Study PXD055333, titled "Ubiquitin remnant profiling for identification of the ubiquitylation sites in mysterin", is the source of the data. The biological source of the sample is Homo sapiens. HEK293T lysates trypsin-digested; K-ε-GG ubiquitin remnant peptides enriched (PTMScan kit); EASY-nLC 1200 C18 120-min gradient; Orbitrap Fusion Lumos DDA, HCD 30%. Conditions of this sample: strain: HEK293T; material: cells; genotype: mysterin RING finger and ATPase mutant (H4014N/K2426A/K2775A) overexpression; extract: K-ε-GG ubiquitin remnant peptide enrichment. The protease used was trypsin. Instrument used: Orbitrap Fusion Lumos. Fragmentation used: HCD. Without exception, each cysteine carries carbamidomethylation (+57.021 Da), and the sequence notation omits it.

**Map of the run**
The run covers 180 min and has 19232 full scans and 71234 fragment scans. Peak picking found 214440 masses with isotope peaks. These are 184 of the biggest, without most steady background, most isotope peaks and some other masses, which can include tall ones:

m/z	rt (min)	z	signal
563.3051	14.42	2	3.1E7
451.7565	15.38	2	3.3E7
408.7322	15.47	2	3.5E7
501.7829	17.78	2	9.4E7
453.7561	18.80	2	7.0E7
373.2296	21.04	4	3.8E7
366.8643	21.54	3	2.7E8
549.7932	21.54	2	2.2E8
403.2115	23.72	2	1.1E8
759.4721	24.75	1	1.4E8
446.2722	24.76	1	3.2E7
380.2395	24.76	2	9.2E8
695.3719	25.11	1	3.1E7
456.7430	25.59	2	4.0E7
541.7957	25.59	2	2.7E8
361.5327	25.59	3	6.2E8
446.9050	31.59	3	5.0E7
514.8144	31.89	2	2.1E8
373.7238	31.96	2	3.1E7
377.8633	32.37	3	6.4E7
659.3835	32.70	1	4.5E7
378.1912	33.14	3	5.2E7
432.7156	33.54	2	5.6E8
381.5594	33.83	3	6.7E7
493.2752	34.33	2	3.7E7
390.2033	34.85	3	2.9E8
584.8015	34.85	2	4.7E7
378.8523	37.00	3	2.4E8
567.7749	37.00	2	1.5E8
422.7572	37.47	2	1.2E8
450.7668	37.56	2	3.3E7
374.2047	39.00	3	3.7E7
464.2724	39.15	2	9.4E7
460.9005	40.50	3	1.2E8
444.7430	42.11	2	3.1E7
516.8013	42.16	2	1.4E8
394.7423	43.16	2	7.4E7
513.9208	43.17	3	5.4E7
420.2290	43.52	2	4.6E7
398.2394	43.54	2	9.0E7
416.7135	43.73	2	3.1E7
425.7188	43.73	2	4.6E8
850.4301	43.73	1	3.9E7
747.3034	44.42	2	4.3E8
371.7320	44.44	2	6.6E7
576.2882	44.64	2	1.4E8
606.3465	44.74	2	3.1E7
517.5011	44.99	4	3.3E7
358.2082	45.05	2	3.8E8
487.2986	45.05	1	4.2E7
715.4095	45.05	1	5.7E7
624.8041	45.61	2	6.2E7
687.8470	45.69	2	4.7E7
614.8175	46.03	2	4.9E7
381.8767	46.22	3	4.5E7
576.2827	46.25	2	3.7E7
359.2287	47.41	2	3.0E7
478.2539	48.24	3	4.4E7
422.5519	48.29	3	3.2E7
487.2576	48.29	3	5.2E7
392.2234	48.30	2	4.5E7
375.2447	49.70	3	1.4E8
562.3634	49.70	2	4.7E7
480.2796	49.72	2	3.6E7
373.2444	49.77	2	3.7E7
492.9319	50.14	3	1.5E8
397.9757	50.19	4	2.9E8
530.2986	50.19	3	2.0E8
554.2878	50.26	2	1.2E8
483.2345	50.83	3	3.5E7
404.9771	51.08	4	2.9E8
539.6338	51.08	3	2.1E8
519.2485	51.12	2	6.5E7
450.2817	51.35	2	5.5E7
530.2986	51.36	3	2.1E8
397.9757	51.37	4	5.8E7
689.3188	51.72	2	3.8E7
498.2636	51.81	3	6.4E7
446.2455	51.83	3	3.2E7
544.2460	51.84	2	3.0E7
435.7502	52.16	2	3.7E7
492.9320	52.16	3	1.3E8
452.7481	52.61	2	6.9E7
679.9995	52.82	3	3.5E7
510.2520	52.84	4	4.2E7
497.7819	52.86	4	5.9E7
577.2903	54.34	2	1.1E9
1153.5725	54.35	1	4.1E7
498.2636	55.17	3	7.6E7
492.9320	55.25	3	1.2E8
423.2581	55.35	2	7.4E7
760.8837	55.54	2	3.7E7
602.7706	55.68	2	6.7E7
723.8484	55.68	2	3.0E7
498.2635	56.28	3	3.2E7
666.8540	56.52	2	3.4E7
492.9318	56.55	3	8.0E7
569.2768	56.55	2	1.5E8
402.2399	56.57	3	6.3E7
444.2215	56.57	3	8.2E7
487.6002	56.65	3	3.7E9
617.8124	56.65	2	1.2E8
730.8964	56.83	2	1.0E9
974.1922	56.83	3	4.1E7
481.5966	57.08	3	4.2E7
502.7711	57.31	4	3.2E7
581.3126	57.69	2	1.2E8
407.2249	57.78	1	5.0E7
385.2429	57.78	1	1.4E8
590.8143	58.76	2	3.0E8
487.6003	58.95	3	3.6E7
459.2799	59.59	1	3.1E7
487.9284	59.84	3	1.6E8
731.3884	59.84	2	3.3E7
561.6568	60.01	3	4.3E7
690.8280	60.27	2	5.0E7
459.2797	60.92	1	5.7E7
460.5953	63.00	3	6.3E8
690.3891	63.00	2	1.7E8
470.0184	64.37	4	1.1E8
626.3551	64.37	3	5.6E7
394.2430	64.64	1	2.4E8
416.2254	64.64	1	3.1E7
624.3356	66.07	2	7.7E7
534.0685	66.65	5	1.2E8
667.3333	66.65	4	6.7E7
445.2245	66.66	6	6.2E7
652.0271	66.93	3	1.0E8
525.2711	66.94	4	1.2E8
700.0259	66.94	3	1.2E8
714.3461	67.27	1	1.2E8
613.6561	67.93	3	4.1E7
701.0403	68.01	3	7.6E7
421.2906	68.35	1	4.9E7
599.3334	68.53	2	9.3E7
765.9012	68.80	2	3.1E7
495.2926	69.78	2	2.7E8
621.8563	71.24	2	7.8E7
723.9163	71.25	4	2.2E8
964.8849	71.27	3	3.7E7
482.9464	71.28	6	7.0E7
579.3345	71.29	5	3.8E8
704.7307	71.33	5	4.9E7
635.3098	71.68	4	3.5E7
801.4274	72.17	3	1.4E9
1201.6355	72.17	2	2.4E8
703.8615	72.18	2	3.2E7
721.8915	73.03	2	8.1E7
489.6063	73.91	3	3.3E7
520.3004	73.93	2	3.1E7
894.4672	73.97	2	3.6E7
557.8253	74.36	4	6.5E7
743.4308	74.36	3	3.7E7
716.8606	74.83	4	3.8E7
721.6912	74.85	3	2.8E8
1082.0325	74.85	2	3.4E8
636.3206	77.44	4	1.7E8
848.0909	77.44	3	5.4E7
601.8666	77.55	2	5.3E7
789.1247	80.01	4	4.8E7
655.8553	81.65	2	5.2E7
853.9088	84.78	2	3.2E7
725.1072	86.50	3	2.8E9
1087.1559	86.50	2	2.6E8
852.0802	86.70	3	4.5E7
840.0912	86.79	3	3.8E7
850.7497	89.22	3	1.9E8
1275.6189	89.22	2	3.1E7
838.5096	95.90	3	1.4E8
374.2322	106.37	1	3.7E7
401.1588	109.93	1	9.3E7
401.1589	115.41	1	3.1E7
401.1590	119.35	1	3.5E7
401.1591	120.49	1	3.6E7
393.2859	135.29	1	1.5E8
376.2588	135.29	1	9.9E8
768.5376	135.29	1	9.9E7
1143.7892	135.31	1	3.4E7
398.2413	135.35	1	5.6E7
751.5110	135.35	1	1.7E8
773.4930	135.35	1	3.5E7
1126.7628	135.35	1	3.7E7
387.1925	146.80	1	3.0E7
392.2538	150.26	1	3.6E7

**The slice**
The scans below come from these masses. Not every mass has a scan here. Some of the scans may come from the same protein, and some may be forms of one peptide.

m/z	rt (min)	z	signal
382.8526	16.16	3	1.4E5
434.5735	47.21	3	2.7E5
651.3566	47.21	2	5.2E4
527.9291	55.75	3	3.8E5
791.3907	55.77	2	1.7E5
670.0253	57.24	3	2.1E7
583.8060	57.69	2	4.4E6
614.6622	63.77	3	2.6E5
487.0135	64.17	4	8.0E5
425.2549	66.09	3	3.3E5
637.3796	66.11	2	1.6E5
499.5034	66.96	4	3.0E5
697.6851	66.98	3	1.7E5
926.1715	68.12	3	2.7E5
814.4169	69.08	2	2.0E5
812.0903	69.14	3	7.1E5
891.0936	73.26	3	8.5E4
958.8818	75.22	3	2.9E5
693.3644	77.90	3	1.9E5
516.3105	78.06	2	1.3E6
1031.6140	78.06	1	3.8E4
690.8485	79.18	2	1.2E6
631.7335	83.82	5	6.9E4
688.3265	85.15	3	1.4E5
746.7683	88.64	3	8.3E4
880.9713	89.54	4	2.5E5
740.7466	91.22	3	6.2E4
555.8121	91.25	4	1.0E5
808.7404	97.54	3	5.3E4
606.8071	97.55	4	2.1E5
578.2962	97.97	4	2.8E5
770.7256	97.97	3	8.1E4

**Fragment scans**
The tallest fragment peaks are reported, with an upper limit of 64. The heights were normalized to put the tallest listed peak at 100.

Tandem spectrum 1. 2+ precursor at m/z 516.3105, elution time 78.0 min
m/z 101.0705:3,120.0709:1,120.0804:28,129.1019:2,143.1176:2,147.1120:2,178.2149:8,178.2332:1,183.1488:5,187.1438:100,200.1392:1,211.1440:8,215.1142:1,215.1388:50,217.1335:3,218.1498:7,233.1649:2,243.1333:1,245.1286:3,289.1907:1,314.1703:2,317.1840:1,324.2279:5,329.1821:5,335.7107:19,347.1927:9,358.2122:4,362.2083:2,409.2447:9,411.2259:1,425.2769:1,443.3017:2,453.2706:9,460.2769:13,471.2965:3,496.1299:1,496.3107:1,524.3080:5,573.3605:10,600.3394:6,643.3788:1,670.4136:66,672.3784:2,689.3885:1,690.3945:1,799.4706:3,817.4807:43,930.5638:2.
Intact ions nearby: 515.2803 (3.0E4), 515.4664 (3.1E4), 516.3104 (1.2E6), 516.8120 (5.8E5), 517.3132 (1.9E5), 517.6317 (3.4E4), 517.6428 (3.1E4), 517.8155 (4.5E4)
Putative peptide: TLFPLIEAK [99%]
Peak identities:
m/z 101.0705:3 ?,120.0709:1 ?,120.0804:28 imm F,129.1019:2 y1-18,143.1176:2 ?,147.1120:2 y1,178.2149:8 ?,178.2332:1 ?,183.1488:5 internal-PL-28,187.1438:100 a2,200.1392:1 y2-18,211.1440:8 internal-PL,215.1142:1 ?,215.1388:50 b2,217.1335:3 internal-FP-28,218.1498:7 y2,233.1649:2 ?,243.1333:1 internal-IE,245.1286:3 internal-FP,289.1907:1 ?,314.1703:2 internal-IEA,317.1840:1 ?,324.2279:5 internal-PLI,329.1821:5 y3-18,335.7107:19 y6(2+),347.1927:9 y3,358.2122:4 internal-LFP,362.2083:2 b3,409.2447:9 y7(2+),411.2259:1 ?,425.2769:1 ?,443.3017:2 ?,453.2706:9 internal-PLIE,460.2769:13 y4,471.2965:3 internal-LFPL,496.1299:1 ?,496.3107:1 ?,524.3080:5 internal-PLIEA,573.3605:10 y5,600.3394:6 ?,643.3788:1 ?,670.4136:66 y6,672.3784:2 ?,689.3885:1 ?,690.3945:1 ?,799.4706:3 y7-18,817.4807:43 y7,930.5638:2 y8.

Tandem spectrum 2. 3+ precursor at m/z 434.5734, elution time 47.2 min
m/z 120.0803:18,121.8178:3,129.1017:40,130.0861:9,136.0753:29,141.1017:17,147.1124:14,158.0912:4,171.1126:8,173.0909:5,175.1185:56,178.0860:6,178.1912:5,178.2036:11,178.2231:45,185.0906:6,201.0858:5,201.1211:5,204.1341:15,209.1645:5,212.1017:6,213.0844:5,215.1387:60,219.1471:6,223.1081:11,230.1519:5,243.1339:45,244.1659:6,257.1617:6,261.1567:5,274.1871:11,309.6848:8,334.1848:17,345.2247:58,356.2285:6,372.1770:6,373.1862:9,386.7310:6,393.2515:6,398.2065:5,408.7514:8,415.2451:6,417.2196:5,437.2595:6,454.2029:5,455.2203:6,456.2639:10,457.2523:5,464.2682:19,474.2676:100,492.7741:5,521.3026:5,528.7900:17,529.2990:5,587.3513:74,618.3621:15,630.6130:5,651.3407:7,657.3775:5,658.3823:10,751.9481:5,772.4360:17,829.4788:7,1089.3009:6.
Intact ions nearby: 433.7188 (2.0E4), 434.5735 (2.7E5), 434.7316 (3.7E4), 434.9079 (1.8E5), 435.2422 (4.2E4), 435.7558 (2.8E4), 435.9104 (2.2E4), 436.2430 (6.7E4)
Putative peptide: LEETK[GG]LEAVR [99%]
Peak identities:
m/z 120.0803:18 ?,121.8178:3 ?,129.1017:40 ?,130.0861:9 ?,136.0753:29 ?,141.1017:17 ?,147.1124:14 ?,158.0912:4 y1-17,171.1126:8 internal-AV,173.0909:5 internal-EA-28,175.1185:56 y1,178.0860:6 ?,178.1912:5 ?,178.2036:11 ?,178.2231:45 ?,185.0906:6 ?,201.0858:5 internal-EA,201.1211:5 ?,204.1341:15 ?,209.1645:5 ?,212.1017:6 ?,213.0844:5 ?,215.1387:60 a2,219.1471:6 ?,223.1081:11 ?,230.1519:5 ?,243.1339:45 b2,244.1659:6 ?,257.1617:6 y2-17,261.1567:5 ?,274.1871:11 y2,309.6848:8 ?,334.1848:17 ?,345.2247:58 y3,356.2285:6 internal-K[GG]L,372.1770:6 b3,373.1862:9 ?,386.7310:6 ?,393.2515:6 ?,398.2065:5 ?,408.7514:8 ?,415.2451:6 y6(2+),417.2196:5 ?,437.2595:6 ?,454.2029:5 ?,455.2203:6 ?,456.2639:10 ?,457.2523:5 ?,464.2682:19 ?,474.2676:100 y4,492.7741:5 ?,521.3026:5 ?,528.7900:17 ?,529.2990:5 ?,587.3513:74 y5,618.3621:15 ?,630.6130:5 ?,651.3407:7 ?,657.3775:5 ?,658.3823:10 ?,751.9481:5 ?,772.4360:17 ?,829.4788:7 ?,1089.3009:6 ?.

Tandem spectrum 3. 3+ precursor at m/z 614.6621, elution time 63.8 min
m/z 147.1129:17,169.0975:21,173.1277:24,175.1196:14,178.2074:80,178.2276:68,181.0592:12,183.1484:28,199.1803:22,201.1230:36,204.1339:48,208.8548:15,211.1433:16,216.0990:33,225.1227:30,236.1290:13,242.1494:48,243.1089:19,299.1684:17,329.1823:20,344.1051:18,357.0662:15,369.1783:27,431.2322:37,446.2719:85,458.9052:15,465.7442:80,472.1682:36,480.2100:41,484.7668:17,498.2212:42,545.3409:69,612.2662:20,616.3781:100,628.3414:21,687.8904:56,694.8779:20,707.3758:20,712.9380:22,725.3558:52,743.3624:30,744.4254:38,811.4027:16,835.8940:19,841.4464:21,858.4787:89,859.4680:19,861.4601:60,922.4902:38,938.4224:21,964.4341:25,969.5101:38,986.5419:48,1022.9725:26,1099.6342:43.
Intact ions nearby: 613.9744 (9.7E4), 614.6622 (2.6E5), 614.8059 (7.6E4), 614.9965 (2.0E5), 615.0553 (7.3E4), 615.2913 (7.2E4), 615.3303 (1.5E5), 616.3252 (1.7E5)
Putative peptide: EGDLTNLLQNQAVK[GG]GK [99%]
Peak identities:
m/z 147.1129:17 y1,169.0975:21 ?,173.1277:24 ?,175.1196:14 ?,178.2074:80 ?,178.2276:68 ?,181.0592:12 ?,183.1484:28 ?,199.1803:22 ?,201.1230:36 ?,204.1339:48 y2,208.8548:15 ?,211.1433:16 ?,216.0990:33 ?,225.1227:30 ?,236.1290:13 ?,242.1494:48 ?,243.1089:19 ?,299.1684:17 ?,329.1823:20 internal-LTN,344.1051:18 ?,357.0662:15 ?,369.1783:27 ?,431.2322:37 ?,446.2719:85 y3,458.9052:15 ?,465.7442:80 ?,472.1682:36 ?,480.2100:41 ?,484.7668:17 ?,498.2212:42 b5-18,545.3409:69 y4,612.2662:20 b6-18,616.3781:100 y5,628.3414:21 ?,687.8904:56 ?,694.8779:20 ?,707.3758:20 ?,712.9380:22 ?,725.3558:52 b7-18,743.3624:30 b7,744.4254:38 ?,811.4027:16 ?,835.8940:19 ?,841.4464:21 y7-17,858.4787:89 y7,859.4680:19 ?,861.4601:60 ?,922.4902:38 ?,938.4224:21 ?,964.4341:25 ?,969.5101:38 y8-17,986.5419:48 y8,1022.9725:26 ?,1099.6342:43 y9.

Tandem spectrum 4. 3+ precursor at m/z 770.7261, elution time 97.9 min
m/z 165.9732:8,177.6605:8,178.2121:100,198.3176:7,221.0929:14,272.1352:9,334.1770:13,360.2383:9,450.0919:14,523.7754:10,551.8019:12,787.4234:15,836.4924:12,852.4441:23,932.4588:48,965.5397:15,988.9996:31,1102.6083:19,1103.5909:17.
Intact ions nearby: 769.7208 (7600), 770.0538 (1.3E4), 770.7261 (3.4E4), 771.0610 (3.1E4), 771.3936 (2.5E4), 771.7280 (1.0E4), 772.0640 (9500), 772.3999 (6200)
Putative peptide: YGIICMEDLIHEIYTVGKR [90%]
Peak identities:
m/z 165.9732:8 ?,177.6605:8 ?,178.2121:100 ?,198.3176:7 ?,221.0929:14 b2,272.1352:9 ?,334.1770:13 b3,360.2383:9 y3,450.0919:14 ?,523.7754:10 ?,551.8019:12 y9(2+),787.4234:15 ?,836.4924:12 y7,852.4441:23 y14(2+),932.4588:48 y15(2+),965.5397:15 y8,988.9996:31 y16(2+),1102.6083:19 y9,1103.5909:17 ?.

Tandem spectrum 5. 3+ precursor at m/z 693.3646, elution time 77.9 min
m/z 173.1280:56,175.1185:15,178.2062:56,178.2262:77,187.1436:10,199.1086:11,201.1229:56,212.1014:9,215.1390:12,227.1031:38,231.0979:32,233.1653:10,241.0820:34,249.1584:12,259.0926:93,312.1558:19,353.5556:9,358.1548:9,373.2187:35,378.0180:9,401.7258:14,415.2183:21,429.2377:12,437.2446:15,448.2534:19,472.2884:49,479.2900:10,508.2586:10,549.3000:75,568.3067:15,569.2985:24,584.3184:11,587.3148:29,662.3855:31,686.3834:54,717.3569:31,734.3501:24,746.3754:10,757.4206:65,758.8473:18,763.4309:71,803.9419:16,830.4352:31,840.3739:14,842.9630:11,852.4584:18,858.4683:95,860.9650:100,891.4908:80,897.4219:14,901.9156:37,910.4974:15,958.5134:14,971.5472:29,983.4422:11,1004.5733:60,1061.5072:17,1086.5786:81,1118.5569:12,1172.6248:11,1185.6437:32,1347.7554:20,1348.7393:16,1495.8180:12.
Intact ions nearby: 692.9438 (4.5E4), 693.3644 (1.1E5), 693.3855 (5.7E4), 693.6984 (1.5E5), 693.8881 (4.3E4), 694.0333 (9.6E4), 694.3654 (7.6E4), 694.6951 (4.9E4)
Putative peptide: EEVPEFTK[GG]IQTLTSSVR [99%]
Peak identities:
m/z 173.1280:56 ?,175.1185:15 y1,178.2062:56 ?,178.2262:77 ?,187.1436:10 ?,199.1086:11 ?,201.1229:56 ?,212.1014:9 ?,215.1390:12 ?,227.1031:38 ?,231.0979:32 a2,233.1653:10 ?,241.0820:34 b2-18,249.1584:12 ?,259.0926:93 b2,312.1558:19 ?,353.5556:9 ?,358.1548:9 ?,373.2187:35 y7-18(2+),378.0180:9 ?,401.7258:14 ?,415.2183:21 ?,429.2377:12 ?,437.2446:15 y8-18(2+),448.2534:19 y4,472.2884:49 ?,479.2900:10 ?,508.2586:10 ?,549.3000:75 y5,568.3067:15 ?,569.2985:24 ?,584.3184:11 ?,587.3148:29 ?,662.3855:31 y6,686.3834:54 ?,717.3569:31 internal-PEFTK[GG],734.3501:24 ?,746.3754:10 ?,757.4206:65 ?,758.8473:18 ?,763.4309:71 y7,803.9419:16 ?,830.4352:31 internal-PEFTK[GG]I,840.3739:14 ?,842.9630:11 ?,852.4584:18 y14-17(2+),858.4683:95 ?,860.9650:100 y14(2+),891.4908:80 y8,897.4219:14 ?,901.9156:37 ?,910.4974:15 y15(2+),958.5134:14 ?,971.5472:29 ?,983.4422:11 ?,1004.5733:60 y9,1061.5072:17 ?,1086.5786:81 ?,1118.5569:12 ?,1172.6248:11 ?,1185.6437:32 ?,1347.7554:20 y11,1348.7393:16 ?,1495.8180:12 ?.

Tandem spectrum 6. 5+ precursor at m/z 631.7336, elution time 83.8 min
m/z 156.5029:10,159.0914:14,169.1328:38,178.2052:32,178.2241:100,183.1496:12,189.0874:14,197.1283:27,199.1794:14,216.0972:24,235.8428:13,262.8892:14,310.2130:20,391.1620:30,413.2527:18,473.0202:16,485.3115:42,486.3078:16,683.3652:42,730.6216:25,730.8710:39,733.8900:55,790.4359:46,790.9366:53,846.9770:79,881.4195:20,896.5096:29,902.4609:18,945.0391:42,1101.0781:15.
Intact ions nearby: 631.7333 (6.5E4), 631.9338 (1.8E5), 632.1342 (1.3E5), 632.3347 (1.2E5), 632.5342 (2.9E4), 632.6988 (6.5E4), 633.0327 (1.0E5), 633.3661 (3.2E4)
Putative peptide: ESGYAGK[GG]ISQMPVILTPLHFDRDPLQK [90%]
Peak identities:
m/z 156.5029:10 ?,159.0914:14 ?,169.1328:38 ?,178.2052:32 ?,178.2241:100 ?,183.1496:12 ?,189.0874:14 a2,197.1283:27 ?,199.1794:14 ?,216.0972:24 ?,235.8428:13 ?,262.8892:14 ?,310.2130:20 internal-PVI,391.1620:30 ?,413.2527:18 internal-GK[GG]I,473.0202:16 ?,485.3115:42 y4,486.3078:16 ?,683.3652:42 y11(2+),730.6216:25 ?,730.8710:39 ?,733.8900:55 y12(2+),790.4359:46 y13(2+),790.9366:53 y13(2+)+i,846.9770:79 y14(2+),881.4195:20 ?,896.5096:29 y15(2+),902.4609:18 ?,945.0391:42 y16(2+),1101.0781:15 ?.

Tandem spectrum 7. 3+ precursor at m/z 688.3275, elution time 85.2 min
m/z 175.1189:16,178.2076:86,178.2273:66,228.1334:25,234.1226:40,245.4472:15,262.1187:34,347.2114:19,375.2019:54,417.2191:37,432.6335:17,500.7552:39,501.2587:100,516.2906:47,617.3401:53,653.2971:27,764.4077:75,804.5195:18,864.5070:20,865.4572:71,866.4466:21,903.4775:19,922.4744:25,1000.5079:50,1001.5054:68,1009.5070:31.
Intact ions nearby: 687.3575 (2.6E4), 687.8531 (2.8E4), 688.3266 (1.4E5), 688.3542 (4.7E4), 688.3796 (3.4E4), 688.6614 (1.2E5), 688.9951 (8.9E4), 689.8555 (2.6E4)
Putative peptide: NFLYDIAGCSGTFTVQNR [99%]
Peak identities:
m/z 175.1189:16 y1,178.2076:86 ?,178.2273:66 ?,228.1334:25 internal-VQ,234.1226:40 a2,245.4472:15 ?,262.1187:34 b2,347.2114:19 a3,375.2019:54 b3,417.2191:37 y3,432.6335:17 ?,500.7552:39 ?,501.2587:100 ?,516.2906:47 y4,617.3401:53 y5,653.2971:27 b5,764.4077:75 y6,804.5195:18 ?,864.5070:20 ?,865.4572:71 y7,866.4466:21 ?,903.4775:19 ?,922.4744:25 y8,1000.5079:50 ?,1001.5054:68 ?,1009.5070:31 y9.

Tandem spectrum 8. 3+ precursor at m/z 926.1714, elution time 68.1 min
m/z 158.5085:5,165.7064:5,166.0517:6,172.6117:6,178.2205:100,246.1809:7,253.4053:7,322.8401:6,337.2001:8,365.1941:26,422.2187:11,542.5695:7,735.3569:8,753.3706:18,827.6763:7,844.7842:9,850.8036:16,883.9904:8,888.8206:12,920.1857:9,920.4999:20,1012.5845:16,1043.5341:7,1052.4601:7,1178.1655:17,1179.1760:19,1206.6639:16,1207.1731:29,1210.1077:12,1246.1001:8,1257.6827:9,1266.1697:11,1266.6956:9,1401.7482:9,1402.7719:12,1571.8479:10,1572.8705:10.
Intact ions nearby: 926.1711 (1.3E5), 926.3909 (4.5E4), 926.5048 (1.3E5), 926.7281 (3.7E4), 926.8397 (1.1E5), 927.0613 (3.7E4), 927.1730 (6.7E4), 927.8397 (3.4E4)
Putative peptide: LGGHGPSFPLK[GG]GITEQQKEGLEIVK [80%] / LGGHGPSFPLKGITEQQK[GG]EGLEIVK [5%]
The site of the modification is ambiguous.
Peak identities under the best match:
m/z 158.5085:5 ?,165.7064:5 ?,166.0517:6 ?,172.6117:6 ?,178.2205:100 ?,246.1809:7 y2,253.4053:7 ?,322.8401:6 ?,337.2001:8 a4,365.1941:26 b4,422.2187:11 b5,542.5695:7 ?,735.3569:8 b8-18,753.3706:18 b8,827.6763:7 ?,844.7842:9 ?,850.8036:16 ?,883.9904:8 ?,888.8206:12 ?,920.1857:9 p-18(3+),920.4999:20 p-17(3+),1012.5845:16 y17(2+),1043.5341:7 ?,1052.4601:7 ?,1178.1655:17 y20(2+),1179.1760:19 ?,1206.6639:16 y21(2+),1207.1731:29 y21(2+)+i,1210.1077:12 ?,1246.1001:8 ?,1257.6827:9 ?,1266.1697:11 b23(2+),1266.6956:9 y22-17(2+),1401.7482:9 y12,1402.7719:12 ?,1571.8479:10 y14,1572.8705:10 ?.

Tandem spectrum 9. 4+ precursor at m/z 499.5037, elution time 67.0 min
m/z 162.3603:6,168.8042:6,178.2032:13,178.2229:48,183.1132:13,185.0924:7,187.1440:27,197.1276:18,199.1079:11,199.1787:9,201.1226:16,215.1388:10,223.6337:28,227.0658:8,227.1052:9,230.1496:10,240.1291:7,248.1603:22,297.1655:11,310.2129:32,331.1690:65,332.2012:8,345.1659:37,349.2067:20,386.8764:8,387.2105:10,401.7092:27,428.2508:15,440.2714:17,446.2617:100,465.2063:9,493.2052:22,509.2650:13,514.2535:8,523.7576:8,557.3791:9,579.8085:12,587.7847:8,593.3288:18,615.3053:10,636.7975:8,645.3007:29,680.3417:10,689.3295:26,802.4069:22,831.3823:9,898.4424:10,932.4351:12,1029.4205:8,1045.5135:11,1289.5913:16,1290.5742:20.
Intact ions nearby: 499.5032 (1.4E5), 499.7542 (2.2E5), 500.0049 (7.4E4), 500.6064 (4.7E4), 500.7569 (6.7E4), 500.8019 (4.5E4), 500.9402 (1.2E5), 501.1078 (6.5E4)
Putative peptide: KDEK[GG]TDTLEDLFPTTK [65%] / K[GG]DEKTDTLEDLFPTTK [30%]
The site of the modification is ambiguous.
Peak identities under the best match:
m/z 162.3603:6 ?,168.8042:6 ?,178.2032:13 ?,178.2229:48 ?,183.1132:13 ?,185.0924:7 ?,187.1440:27 ?,197.1276:18 ?,199.1079:11 ?,199.1787:9 ?,201.1226:16 ?,215.1388:10 ?,223.6337:28 y4(2+),227.0658:8 ?,227.1052:9 b2-17,230.1496:10 y2-18,240.1291:7 ?,248.1603:22 y2,297.1655:11 y5(2+),310.2129:32 ?,331.1690:65 ?,332.2012:8 ?,345.1659:37 ?,349.2067:20 y3,386.8764:8 ?,387.2105:10 ?,401.7092:27 ?,428.2508:15 y4-18,440.2714:17 ?,446.2617:100 y4,465.2063:9 ?,493.2052:22 ?,509.2650:13 ?,514.2535:8 b8-18(2+),523.7576:8 ?,557.3791:9 ?,579.8085:12 ?,587.7847:8 b9(2+),593.3288:18 y5,615.3053:10 b4,636.7975:8 ?,645.3007:29 b10(2+),680.3417:10 ?,689.3295:26 ?,802.4069:22 ?,831.3823:9 b6,898.4424:10 ?,932.4351:12 b7,1029.4205:8 ?,1045.5135:11 b8,1289.5913:16 b10,1290.5742:20 ?.

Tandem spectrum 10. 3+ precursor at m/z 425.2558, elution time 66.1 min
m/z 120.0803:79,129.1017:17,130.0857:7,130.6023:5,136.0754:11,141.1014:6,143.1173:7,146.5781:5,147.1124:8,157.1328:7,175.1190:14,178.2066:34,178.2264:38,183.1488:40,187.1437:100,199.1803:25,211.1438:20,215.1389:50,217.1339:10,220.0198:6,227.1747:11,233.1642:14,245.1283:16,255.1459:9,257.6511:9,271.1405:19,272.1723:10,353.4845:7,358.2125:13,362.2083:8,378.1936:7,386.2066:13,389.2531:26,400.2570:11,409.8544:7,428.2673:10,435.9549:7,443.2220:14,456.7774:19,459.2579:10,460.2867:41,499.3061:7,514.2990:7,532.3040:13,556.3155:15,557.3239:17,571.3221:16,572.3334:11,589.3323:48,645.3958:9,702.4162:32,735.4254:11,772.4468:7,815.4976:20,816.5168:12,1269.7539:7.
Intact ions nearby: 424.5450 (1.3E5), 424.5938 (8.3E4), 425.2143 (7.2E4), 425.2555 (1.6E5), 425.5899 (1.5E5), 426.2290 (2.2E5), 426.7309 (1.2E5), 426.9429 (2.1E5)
Against scan 1, the neutral mass is about 242.14 Da heavier. Shared peaks include that scan's b2, b3 and y1. Moved by the same mass, divided by the ion's charge: scan 1's y2 to 460.2867 (y3 here), y3 to 589.3323 (y4 here), y4 to 702.4162 (y5 here), y5 to 815.4976 (y6 here), y6(2+) to 456.7774 (y7(2+) here).
Putative peptide: TLFPLIEAK[GG]K [99%]
Peak identities:
m/z 120.0803:79 imm F,129.1017:17 y1-18,130.0857:7 y1-17,130.6023:5 ?,136.0754:11 ?,141.1014:6 ?,143.1173:7 ?,146.5781:5 ?,147.1124:8 y1,157.1328:7 ?,175.1190:14 ?,178.2066:34 ?,178.2264:38 ?,183.1488:40 internal-PL-28,187.1437:100 a2,199.1803:25 internal-LI-28,211.1438:20 internal-PL,215.1389:50 b2,217.1339:10 internal-FP-28,220.0198:6 ?,227.1747:11 internal-LI,233.1642:14 ?,245.1283:16 internal-FP,255.1459:9 ?,257.6511:9 ?,271.1405:19 ?,272.1723:10 ?,353.4845:7 ?,358.2125:13 internal-LFP,362.2083:8 b3,378.1936:7 ?,386.2066:13 ?,389.2531:26 y2,400.2570:11 ?,409.8544:7 ?,428.2673:10 ?,435.9549:7 ?,443.2220:14 internal-EAK[GG],456.7774:19 y7(2+),459.2579:10 b4,460.2867:41 y3,499.3061:7 ?,514.2990:7 ?,532.3040:13 ?,556.3155:15 ?,557.3239:17 ?,571.3221:16 y4-18,572.3334:11 b5,589.3323:48 y4,645.3958:9 ?,702.4162:32 y5,735.4254:11 ?,772.4468:7 ?,815.4976:20 y6,816.5168:12 ?,1269.7539:7 ?.

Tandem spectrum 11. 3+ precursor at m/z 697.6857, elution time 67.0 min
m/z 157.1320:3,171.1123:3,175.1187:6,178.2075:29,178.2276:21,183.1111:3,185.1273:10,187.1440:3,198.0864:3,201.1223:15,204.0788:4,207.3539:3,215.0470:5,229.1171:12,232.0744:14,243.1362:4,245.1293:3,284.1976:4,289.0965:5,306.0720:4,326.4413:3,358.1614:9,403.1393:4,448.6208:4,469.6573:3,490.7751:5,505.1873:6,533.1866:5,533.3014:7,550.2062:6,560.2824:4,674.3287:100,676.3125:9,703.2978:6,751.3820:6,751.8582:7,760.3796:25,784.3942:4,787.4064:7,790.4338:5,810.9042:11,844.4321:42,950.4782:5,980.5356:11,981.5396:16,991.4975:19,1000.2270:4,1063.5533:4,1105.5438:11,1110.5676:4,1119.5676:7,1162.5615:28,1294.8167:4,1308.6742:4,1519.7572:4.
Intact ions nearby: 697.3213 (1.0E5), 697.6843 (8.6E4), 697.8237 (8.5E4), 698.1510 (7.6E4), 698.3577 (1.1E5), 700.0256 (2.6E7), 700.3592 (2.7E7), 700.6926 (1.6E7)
Putative peptide: DLELTPNSGTLCGSLSGKK[GG] [60%] / DLELTPNSGTLCGSLSGK[GG]K [40%]
The site of the modification is ambiguous.
Peak identities under the best match:
m/z 157.1320:3 ?,171.1123:3 ?,175.1187:6 ?,178.2075:29 ?,178.2276:21 ?,183.1111:3 ?,185.1273:10 ?,187.1440:3 ?,198.0864:3 ?,201.1223:15 a2,204.0788:4 ?,207.3539:3 ?,215.0470:5 ?,229.1171:12 b2,232.0744:14 ?,243.1362:4 ?,245.1293:3 ?,284.1976:4 ?,289.0965:5 ?,306.0720:4 ?,326.4413:3 ?,358.1614:9 b3,403.1393:4 ?,448.6208:4 ?,469.6573:3 ?,490.7751:5 ?,505.1873:6 ?,533.1866:5 ?,533.3014:7 y4,550.2062:6 ?,560.2824:4 ?,674.3287:100 ?,676.3125:9 ?,703.2978:6 ?,751.3820:6 y14-18(2+),751.8582:7 y14-17(2+),760.3796:25 y14(2+),784.3942:4 ?,787.4064:7 ?,790.4338:5 y7,810.9042:11 y15(2+),844.4321:42 ?,950.4782:5 y8,980.5356:11 ?,981.5396:16 ?,991.4975:19 ?,1000.2270:4 ?,1063.5533:4 y9,1105.5438:11 ?,1110.5676:4 ?,1119.5676:7 ?,1162.5615:28 ?,1294.8167:4 ?,1308.6742:4 y12,1519.7572:4 y14.
Likely interfering peptide: ACGNFGIPCELR (2+, m/z 697.32): 175.1187 y1 | 232.0744 b2 | 289.0965 b3 | 403.1393 b4 | 550.2062 b5 | 674.3287 y5 | 844.4321 y7 | 991.4975 y8 | 1105.5438 y9 | 1162.5615 y10

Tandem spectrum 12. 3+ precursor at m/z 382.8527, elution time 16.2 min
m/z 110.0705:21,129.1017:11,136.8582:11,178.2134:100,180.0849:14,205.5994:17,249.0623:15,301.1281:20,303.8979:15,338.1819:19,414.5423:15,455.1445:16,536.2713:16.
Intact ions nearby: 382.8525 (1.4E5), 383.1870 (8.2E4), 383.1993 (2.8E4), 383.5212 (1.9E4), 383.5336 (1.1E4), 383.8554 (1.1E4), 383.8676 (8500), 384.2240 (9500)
Putative peptide: HYHK[GG]EYR [30%]
Peak identities:
m/z 110.0705:21 imm H,129.1017:11 ?,136.8582:11 ?,178.2134:100 ?,180.0849:14 ?,205.5994:17 ?,249.0623:15 ?,301.1281:20 b2,303.8979:15 ?,338.1819:19 y2,414.5423:15 ?,455.1445:16 ?,536.2713:16 ?.

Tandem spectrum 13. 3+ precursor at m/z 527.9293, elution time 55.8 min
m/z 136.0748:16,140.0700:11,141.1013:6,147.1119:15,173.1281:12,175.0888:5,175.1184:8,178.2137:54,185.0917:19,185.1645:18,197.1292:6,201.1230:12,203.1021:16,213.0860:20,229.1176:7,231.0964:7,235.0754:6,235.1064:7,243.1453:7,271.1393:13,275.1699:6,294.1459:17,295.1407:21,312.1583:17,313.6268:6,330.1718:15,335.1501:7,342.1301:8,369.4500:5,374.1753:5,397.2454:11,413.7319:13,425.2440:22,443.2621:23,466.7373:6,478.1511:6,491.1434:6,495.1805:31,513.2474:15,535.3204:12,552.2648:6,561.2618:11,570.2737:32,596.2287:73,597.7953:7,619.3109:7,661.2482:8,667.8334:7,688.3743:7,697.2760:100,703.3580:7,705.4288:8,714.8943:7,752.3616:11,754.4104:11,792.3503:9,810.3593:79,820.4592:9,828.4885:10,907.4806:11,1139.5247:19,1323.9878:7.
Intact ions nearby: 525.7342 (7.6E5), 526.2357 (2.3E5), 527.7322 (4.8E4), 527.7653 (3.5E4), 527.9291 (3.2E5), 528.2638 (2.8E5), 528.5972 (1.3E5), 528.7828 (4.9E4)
Putative peptide: ETVISK[GG]LTTCCR [99%]
Peak identities:
m/z 136.0748:16 ?,140.0700:11 ?,141.1013:6 ?,147.1119:15 ?,173.1281:12 internal-TV-28,175.0888:5 ?,175.1184:8 y1,178.2137:54 ?,185.0917:19 ?,185.1645:18 ?,197.1292:6 ?,201.1230:12 internal-TV,203.1021:16 a2,213.0860:20 b2-18,229.1176:7 ?,231.0964:7 b2,235.0754:6 ?,235.1064:7 ?,243.1453:7 ?,271.1393:13 ?,275.1699:6 ?,294.1459:17 ?,295.1407:21 ?,312.1583:17 b3-18,313.6268:6 ?,330.1718:15 b3,335.1501:7 y2,342.1301:8 ?,369.4500:5 ?,374.1753:5 ?,397.2454:11 ?,413.7319:13 ?,425.2440:22 b4-18,443.2621:23 b7(2+),466.7373:6 ?,478.1511:6 y3-17,491.1434:6 ?,495.1805:31 y3,513.2474:15 ?,535.3204:12 ?,552.2648:6 ?,561.2618:11 y8-18(2+),570.2737:32 y8(2+),596.2287:73 y4,597.7953:7 ?,619.3109:7 ?,661.2482:8 ?,667.8334:7 y10-17(2+),688.3743:7 ?,697.2760:100 y5,703.3580:7 ?,705.4288:8 ?,714.8943:7 ?,752.3616:11 ?,754.4104:11 b6-18,792.3503:9 y6-18,810.3593:79 y6,820.4592:9 ?,828.4885:10 ?,907.4806:11 ?,1139.5247:19 y8,1323.9878:7 ?.

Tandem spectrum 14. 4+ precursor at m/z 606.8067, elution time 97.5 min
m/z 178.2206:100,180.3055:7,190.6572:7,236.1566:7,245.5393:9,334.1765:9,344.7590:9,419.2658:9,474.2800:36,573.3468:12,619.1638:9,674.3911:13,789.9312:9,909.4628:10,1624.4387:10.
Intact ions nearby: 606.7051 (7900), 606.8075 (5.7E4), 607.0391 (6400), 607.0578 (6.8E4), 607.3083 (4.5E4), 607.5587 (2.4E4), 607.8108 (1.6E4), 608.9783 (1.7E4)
Against scan 4, the neutral mass is about 114.04 Da heavier. Shared peaks include scan 4's b3. Shifted by that mass, divided by the ion's charge: that scan's y3 to 474.2800, y14(2+) to 909.4628.
Putative peptide: YGIICMEDLIHEIYTVGK[GG]R [90%]
Peak identities:
m/z 178.2206:100 ?,180.3055:7 ?,190.6572:7 ?,236.1566:7 ?,245.5393:9 ?,334.1765:9 b3,344.7590:9 ?,419.2658:9 ?,474.2800:36 y3,573.3468:12 y4,619.1638:9 ?,674.3911:13 y5,789.9312:9 ?,909.4628:10 y14(2+),1624.4387:10 ?.

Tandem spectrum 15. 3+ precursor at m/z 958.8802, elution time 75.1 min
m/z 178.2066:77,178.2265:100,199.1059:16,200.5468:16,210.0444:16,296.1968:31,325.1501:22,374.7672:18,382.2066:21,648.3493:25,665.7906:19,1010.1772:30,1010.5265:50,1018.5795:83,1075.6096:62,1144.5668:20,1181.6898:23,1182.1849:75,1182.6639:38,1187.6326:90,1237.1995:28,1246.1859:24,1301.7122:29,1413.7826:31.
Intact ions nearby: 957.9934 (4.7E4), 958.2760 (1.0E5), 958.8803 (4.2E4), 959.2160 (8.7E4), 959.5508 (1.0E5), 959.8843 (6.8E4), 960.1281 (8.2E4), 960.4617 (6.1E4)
Putative peptide: unknown

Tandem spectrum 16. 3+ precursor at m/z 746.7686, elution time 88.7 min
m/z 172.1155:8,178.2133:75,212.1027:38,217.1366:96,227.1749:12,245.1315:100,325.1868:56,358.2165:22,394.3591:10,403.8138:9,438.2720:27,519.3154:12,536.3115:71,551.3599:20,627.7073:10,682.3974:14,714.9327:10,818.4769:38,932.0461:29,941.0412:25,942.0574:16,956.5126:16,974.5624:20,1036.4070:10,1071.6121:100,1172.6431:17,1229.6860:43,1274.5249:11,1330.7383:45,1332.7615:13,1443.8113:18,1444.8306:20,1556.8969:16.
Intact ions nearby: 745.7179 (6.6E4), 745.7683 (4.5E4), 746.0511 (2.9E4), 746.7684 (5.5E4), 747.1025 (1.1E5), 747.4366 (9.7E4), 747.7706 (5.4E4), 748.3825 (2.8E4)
Putative peptide: MLLPNILLTGTPGVGK[GG]TTLGK [98%]
Peak identities:
m/z 172.1155:8 ?,178.2133:75 ?,212.1027:38 internal-PN,217.1366:96 a2,227.1749:12 internal-LL,245.1315:100 b2,325.1868:56 internal-LPN,358.2165:22 b3,394.3591:10 ?,403.8138:9 ?,438.2720:27 internal-LLPN,519.3154:12 y5,536.3115:71 y10(2+),551.3599:20 ?,627.7073:10 ?,682.3974:14 b6,714.9327:10 ?,818.4769:38 y7,932.0461:29 y18-18(2+),941.0412:25 y18(2+),942.0574:16 ?,956.5126:16 ?,974.5624:20 y9,1036.4070:10 ?,1071.6121:100 y10,1172.6431:17 y11,1229.6860:43 y12,1274.5249:11 ?,1330.7383:45 y13,1332.7615:13 ?,1443.8113:18 y14,1444.8306:20 ?,1556.8969:16 y15.

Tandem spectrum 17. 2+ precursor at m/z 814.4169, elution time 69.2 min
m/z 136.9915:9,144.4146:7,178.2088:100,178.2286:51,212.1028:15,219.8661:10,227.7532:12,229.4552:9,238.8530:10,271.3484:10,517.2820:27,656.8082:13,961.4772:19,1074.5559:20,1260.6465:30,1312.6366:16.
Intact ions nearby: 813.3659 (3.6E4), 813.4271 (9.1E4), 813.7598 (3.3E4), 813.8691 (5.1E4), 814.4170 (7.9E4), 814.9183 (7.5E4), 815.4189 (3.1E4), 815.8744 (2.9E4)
Putative peptide: NPGVWLNTTQPLCK [90%]
Peak identities:
m/z 136.9915:9 ?,144.4146:7 ?,178.2088:100 ?,178.2286:51 ?,212.1028:15 b2,219.8661:10 ?,227.7532:12 ?,229.4552:9 ?,238.8530:10 ?,271.3484:10 ?,517.2820:27 y4,656.8082:13 ?,961.4772:19 y8,1074.5559:20 y9,1260.6465:30 y10,1312.6366:16 ?.

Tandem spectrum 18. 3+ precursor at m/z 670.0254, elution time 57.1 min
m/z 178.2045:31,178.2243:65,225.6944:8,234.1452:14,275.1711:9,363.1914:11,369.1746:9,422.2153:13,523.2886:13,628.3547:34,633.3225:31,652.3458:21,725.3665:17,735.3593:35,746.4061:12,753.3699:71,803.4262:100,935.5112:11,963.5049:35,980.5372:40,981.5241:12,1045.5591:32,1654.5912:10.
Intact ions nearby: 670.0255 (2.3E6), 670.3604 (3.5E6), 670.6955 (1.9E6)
Putative peptide: LGGHGPSFPLK[GG]GITEQQK [90%]
Peak identities:
m/z 178.2045:31 ?,178.2243:65 ?,225.6944:8 ?,234.1452:14 ?,275.1711:9 y2,363.1914:11 ?,369.1746:9 ?,422.2153:13 b5,523.2886:13 y8(2+),628.3547:34 y10(2+),633.3225:31 y5,652.3458:21 ?,725.3665:17 ?,735.3593:35 b8-18,746.4061:12 y6,753.3699:71 b8,803.4262:100 y7,935.5112:11 a10,963.5049:35 b10,980.5372:40 ?,981.5241:12 ?,1045.5591:32 y8,1654.5912:10 ?.

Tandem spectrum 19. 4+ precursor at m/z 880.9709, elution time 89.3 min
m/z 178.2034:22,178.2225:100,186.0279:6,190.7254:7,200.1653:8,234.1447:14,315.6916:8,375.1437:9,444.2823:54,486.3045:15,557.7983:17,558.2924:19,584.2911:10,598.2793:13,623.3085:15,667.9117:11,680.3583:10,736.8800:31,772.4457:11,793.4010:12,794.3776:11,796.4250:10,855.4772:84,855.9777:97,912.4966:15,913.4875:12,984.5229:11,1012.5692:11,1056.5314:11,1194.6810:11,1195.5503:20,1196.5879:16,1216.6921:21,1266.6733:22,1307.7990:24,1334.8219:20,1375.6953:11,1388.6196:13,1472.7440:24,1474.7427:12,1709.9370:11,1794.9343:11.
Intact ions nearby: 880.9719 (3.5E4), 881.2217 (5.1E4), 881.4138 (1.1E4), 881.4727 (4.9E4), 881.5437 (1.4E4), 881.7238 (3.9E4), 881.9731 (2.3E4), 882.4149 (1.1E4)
Putative peptide: EPLPPIQQHIWNMLNPPAEVTTK[GG]SQIPLSK [60%]
Peak identities:
m/z 178.2034:22 ?,178.2225:100 ?,186.0279:6 ?,190.7254:7 ?,200.1653:8 ?,234.1447:14 y2,315.6916:8 ?,375.1437:9 ?,444.2823:54 y4,486.3045:15 ?,557.7983:17 ?,558.2924:19 ?,584.2911:10 ?,598.2793:13 ?,623.3085:15 ?,667.9117:11 ?,680.3583:10 ?,736.8800:31 ?,772.4457:11 y7,793.4010:12 ?,794.3776:11 ?,796.4250:10 ?,855.4772:84 y15(2+),855.9777:97 y15(2+)+i,912.4966:15 y16(2+),913.4875:12 ?,984.5229:11 ?,1012.5692:11 ?,1056.5314:11 ?,1194.6810:11 ?,1195.5503:20 ?,1196.5879:16 ?,1216.6921:21 y10,1266.6733:22 ?,1307.7990:24 ?,1334.8219:20 ?,1375.6953:11 ?,1388.6196:13 ?,1472.7440:24 ?,1474.7427:12 ?,1709.9370:11 y15,1794.9343:11 ?.

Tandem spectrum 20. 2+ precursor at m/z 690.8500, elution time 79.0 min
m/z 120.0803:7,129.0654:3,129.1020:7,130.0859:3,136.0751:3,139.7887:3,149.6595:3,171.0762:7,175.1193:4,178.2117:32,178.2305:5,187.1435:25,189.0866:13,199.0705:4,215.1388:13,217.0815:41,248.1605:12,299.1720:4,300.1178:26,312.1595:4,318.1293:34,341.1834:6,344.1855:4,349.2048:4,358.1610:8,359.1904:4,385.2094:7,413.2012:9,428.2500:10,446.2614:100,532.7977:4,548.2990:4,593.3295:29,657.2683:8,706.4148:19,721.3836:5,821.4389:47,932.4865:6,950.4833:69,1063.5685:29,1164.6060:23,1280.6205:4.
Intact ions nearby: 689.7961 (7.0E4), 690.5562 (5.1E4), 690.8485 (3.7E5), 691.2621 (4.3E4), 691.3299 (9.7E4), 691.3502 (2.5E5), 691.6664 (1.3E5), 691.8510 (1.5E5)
Putative peptide: TDTLEDLFPTTK [99%]
Peak identities:
m/z 120.0803:7 imm F,129.0654:3 ?,129.1020:7 y1-18,130.0859:3 y1-17,136.0751:3 ?,139.7887:3 ?,149.6595:3 ?,171.0762:7 ?,175.1193:4 ?,178.2117:32 ?,178.2305:5 ?,187.1435:25 internal-TL-28,189.0866:13 a2,199.0705:4 b2-18,215.1388:13 internal-TL,217.0815:41 b2,248.1605:12 y2,299.1720:4 ?,300.1178:26 b3-18,312.1595:4 ?,318.1293:34 b3,341.1834:6 ?,344.1855:4 ?,349.2048:4 y3,358.1610:8 internal-LED,359.1904:4 ?,385.2094:7 ?,413.2012:9 b4-18,428.2500:10 y4-18,446.2614:100 y4,532.7977:4 ?,548.2990:4 ?,593.3295:29 y5,657.2683:8 b6-18,706.4148:19 y6,721.3836:5 ?,821.4389:47 y7,932.4865:6 ?,950.4833:69 y8,1063.5685:29 y9,1164.6060:23 y10,1280.6205:4 ?.

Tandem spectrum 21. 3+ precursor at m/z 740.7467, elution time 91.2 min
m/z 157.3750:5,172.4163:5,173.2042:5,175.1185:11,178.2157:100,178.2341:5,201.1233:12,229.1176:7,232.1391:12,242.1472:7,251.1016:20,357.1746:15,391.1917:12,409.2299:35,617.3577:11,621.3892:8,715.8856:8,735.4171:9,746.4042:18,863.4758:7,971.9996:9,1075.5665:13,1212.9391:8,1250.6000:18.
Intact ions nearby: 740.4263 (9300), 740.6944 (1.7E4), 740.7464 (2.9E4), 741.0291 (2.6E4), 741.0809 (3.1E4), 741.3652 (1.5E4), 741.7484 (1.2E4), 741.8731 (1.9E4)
Putative peptide: DLQLLQGSK[GG]FLQNLVPHR [90%]
Peak identities:
m/z 157.3750:5 ?,172.4163:5 ?,173.2042:5 ?,175.1185:11 y1,178.2157:100 ?,178.2341:5 ?,201.1233:12 a2,229.1176:7 b2,232.1391:12 ?,242.1472:7 ?,251.1016:20 ?,357.1746:15 b3,391.1917:12 ?,409.2299:35 y3,617.3577:11 ?,621.3892:8 y5,715.8856:8 ?,735.4171:9 y6,746.4042:18 y12-18(2+),863.4758:7 y7,971.9996:9 ?,1075.5665:13 ?,1212.9391:8 ?,1250.6000:18 ?.

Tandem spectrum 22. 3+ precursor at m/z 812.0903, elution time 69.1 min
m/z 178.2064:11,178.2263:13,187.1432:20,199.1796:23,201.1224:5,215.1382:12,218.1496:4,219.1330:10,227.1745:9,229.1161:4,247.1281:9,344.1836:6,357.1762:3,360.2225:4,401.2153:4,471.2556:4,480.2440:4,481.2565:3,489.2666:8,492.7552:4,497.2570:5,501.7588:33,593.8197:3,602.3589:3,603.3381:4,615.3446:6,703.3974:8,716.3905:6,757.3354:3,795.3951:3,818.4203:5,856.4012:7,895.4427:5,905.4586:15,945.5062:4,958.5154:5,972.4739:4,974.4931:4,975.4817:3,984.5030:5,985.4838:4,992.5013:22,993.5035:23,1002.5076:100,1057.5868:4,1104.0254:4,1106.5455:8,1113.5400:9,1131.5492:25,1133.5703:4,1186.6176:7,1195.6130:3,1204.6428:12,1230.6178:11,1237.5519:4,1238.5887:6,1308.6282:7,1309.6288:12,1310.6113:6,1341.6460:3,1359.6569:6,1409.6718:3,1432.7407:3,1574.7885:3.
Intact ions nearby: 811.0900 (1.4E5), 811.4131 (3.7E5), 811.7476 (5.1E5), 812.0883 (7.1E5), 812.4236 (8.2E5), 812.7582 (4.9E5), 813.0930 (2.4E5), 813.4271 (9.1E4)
Putative peptide: LSGLNAFDIAEELVKTM[Oxidation]DLPK[GG] [75%]
Peak identities:
m/z 178.2064:11 ?,178.2263:13 ?,187.1432:20 ?,199.1796:23 ?,201.1224:5 b2,215.1382:12 ?,218.1496:4 ?,219.1330:10 ?,227.1745:9 ?,229.1161:4 ?,247.1281:9 ?,344.1836:6 ?,357.1762:3 ?,360.2225:4 ?,401.2153:4 ?,471.2556:4 ?,480.2440:4 ?,481.2565:3 ?,489.2666:8 ?,492.7552:4 ?,497.2570:5 ?,501.7588:33 ?,593.8197:3 ?,602.3589:3 ?,603.3381:4 ?,615.3446:6 ?,703.3974:8 ?,716.3905:6 ?,757.3354:3 ?,795.3951:3 ?,818.4203:5 b8,856.4012:7 ?,895.4427:5 ?,905.4586:15 ?,945.5062:4 ?,958.5154:5 ?,972.4739:4 ?,974.4931:4 ?,975.4817:3 y16(2+),984.5030:5 b10-18,985.4838:4 b10-17,992.5013:22 ?,993.5035:23 ?,1002.5076:100 b10,1057.5868:4 ?,1104.0254:4 ?,1106.5455:8 ?,1113.5400:9 b11-18,1131.5492:25 b11,1133.5703:4 ?,1186.6176:7 ?,1195.6130:3 ?,1204.6428:12 ?,1230.6178:11 ?,1237.5519:4 ?,1238.5887:6 ?,1308.6282:7 ?,1309.6288:12 ?,1310.6113:6 ?,1341.6460:3 ?,1359.6569:6 ?,1409.6718:3 ?,1432.7407:3 y11,1574.7885:3 ?.

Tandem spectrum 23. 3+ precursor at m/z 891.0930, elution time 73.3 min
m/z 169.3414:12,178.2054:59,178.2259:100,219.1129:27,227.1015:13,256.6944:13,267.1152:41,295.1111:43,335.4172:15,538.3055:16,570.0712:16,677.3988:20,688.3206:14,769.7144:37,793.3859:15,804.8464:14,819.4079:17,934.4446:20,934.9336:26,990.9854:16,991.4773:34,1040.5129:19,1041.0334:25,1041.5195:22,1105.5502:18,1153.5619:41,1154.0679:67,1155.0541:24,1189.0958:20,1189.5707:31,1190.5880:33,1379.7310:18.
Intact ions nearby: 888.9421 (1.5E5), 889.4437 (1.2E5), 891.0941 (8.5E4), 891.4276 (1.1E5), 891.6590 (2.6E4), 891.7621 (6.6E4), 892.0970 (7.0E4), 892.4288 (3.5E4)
Putative peptide: YMAPEVLDDSINMKHFESFK[GG]R [45%] / YMAPEVLDDSINMK[GG]HFESFKR [40%]
The site of the modification is ambiguous.
Peak identities under the best match:
m/z 169.3414:12 ?,178.2054:59 ?,178.2259:100 ?,219.1129:27 ?,227.1015:13 ?,256.6944:13 ?,267.1152:41 a2,295.1111:43 b2,335.4172:15 ?,538.3055:16 ?,570.0712:16 ?,677.3988:20 ?,688.3206:14 ?,769.7144:37 ?,793.3859:15 ?,804.8464:14 ?,819.4079:17 y12(2+),934.4446:20 y14(2+),934.9336:26 ?,990.9854:16 y15(2+),991.4773:34 ?,1040.5129:19 y16(2+),1041.0334:25 ?,1041.5195:22 ?,1105.5502:18 ?,1153.5619:41 y18(2+),1154.0679:67 y18(2+)+i,1155.0541:24 ?,1189.0958:20 y19(2+),1189.5707:31 ?,1190.5880:33 ?,1379.7310:18 ?.

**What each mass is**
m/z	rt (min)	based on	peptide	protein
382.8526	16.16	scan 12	HYHK[GG]EYR (only a guess)	RPL7, if the peptide is right
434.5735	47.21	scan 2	LEETK[GG]LEAVR	MPP2
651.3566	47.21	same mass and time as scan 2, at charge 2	LEETK[GG]LEAVR	MPP2
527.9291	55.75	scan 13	ETVISK[GG]LTTCCR	IGF2R
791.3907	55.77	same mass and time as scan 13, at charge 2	ETVISK[GG]LTTCCR	IGF2R
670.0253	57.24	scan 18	LGGHGPSFPLK[GG]GITEQQK	XRCC5
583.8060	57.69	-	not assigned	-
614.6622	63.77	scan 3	EGDLTNLLQNQAVK[GG]GK	FANCI
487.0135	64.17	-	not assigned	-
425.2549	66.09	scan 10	TLFPLIEAK[GG]K	XRCC5
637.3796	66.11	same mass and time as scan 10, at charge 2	TLFPLIEAK[GG]K	XRCC5
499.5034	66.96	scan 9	KDEK[GG]TDTLEDLFPTTK (site uncertain)	XRCC5
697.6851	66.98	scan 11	DLELTPNSGTLCGSLSGKK[GG] (site uncertain)	MPP2
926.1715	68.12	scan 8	LGGHGPSFPLK[GG]GITEQQKEGLEIVK (site uncertain)	XRCC5
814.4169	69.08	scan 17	NPGVWLNTTQPLCK	MBD3
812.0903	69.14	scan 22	LSGLNAFDIAEELVKTM[Oxidation]DLPK[GG] (uncertain)	MBD3, if the peptide is right
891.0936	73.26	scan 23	YMAPEVLDDSINMKHFESFK[GG]R (site uncertain)	TGFBR1
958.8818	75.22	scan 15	not assigned	-
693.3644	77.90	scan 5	EEVPEFTK[GG]IQTLTSSVR	POR
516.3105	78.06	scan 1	TLFPLIEAK	XRCC5
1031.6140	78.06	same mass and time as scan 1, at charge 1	TLFPLIEAK	XRCC5
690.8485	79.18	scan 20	TDTLEDLFPTTK	XRCC5
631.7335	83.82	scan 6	ESGYAGK[GG]ISQMPVILTPLHFDRDPLQK	GMPS
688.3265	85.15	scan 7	NFLYDIAGCSGTFTVQNR	GMPS
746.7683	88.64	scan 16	MLLPNILLTGTPGVGK[GG]TTLGK	AK6
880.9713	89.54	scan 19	EPLPPIQQHIWNMLNPPAEVTTK[GG]SQIPLSK (uncertain)	XRCC5, if the peptide is right
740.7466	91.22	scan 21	DLQLLQGSK[GG]FLQNLVPHR	FANCI
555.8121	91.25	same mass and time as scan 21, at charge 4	DLQLLQGSK[GG]FLQNLVPHR	FANCI
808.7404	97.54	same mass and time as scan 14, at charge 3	YGIICMEDLIHEIYTVGK[GG]R	RPL7
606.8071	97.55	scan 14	YGIICMEDLIHEIYTVGK[GG]R	RPL7
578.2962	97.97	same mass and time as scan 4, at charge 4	YGIICMEDLIHEIYTVGKR	RPL7
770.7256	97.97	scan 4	YGIICMEDLIHEIYTVGKR	RPL7

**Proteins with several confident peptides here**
- Scans 1, 8, 9, 10, 18 and 20: 6 peptides of X-ray repair cross-complementing protein 5 (XRCC5, P13010). These scans cover residues 185-209, 466-481 and 535-544 of its 732 residues. Scan 19 may belong here too.
- Scans 2 and 11: 2 peptides of MAGUK p55 subfamily member 2 (MPP2, Q14168). These scans cover residues 79-88 and 323-341 of its 576 residues.
- Scans 3 and 21: 2 peptides of Fanconi anemia group I protein (FANCI, Q9NVI1). These scans cover residues 26-41 and 340-357 of its 1328 residues.
- Scans 6 and 7: 2 peptides of GMP synthase [glutamine-hydrolyzing] (GMPS, P49915). These scans cover residues 205-222 and 601-627 of its 693 residues.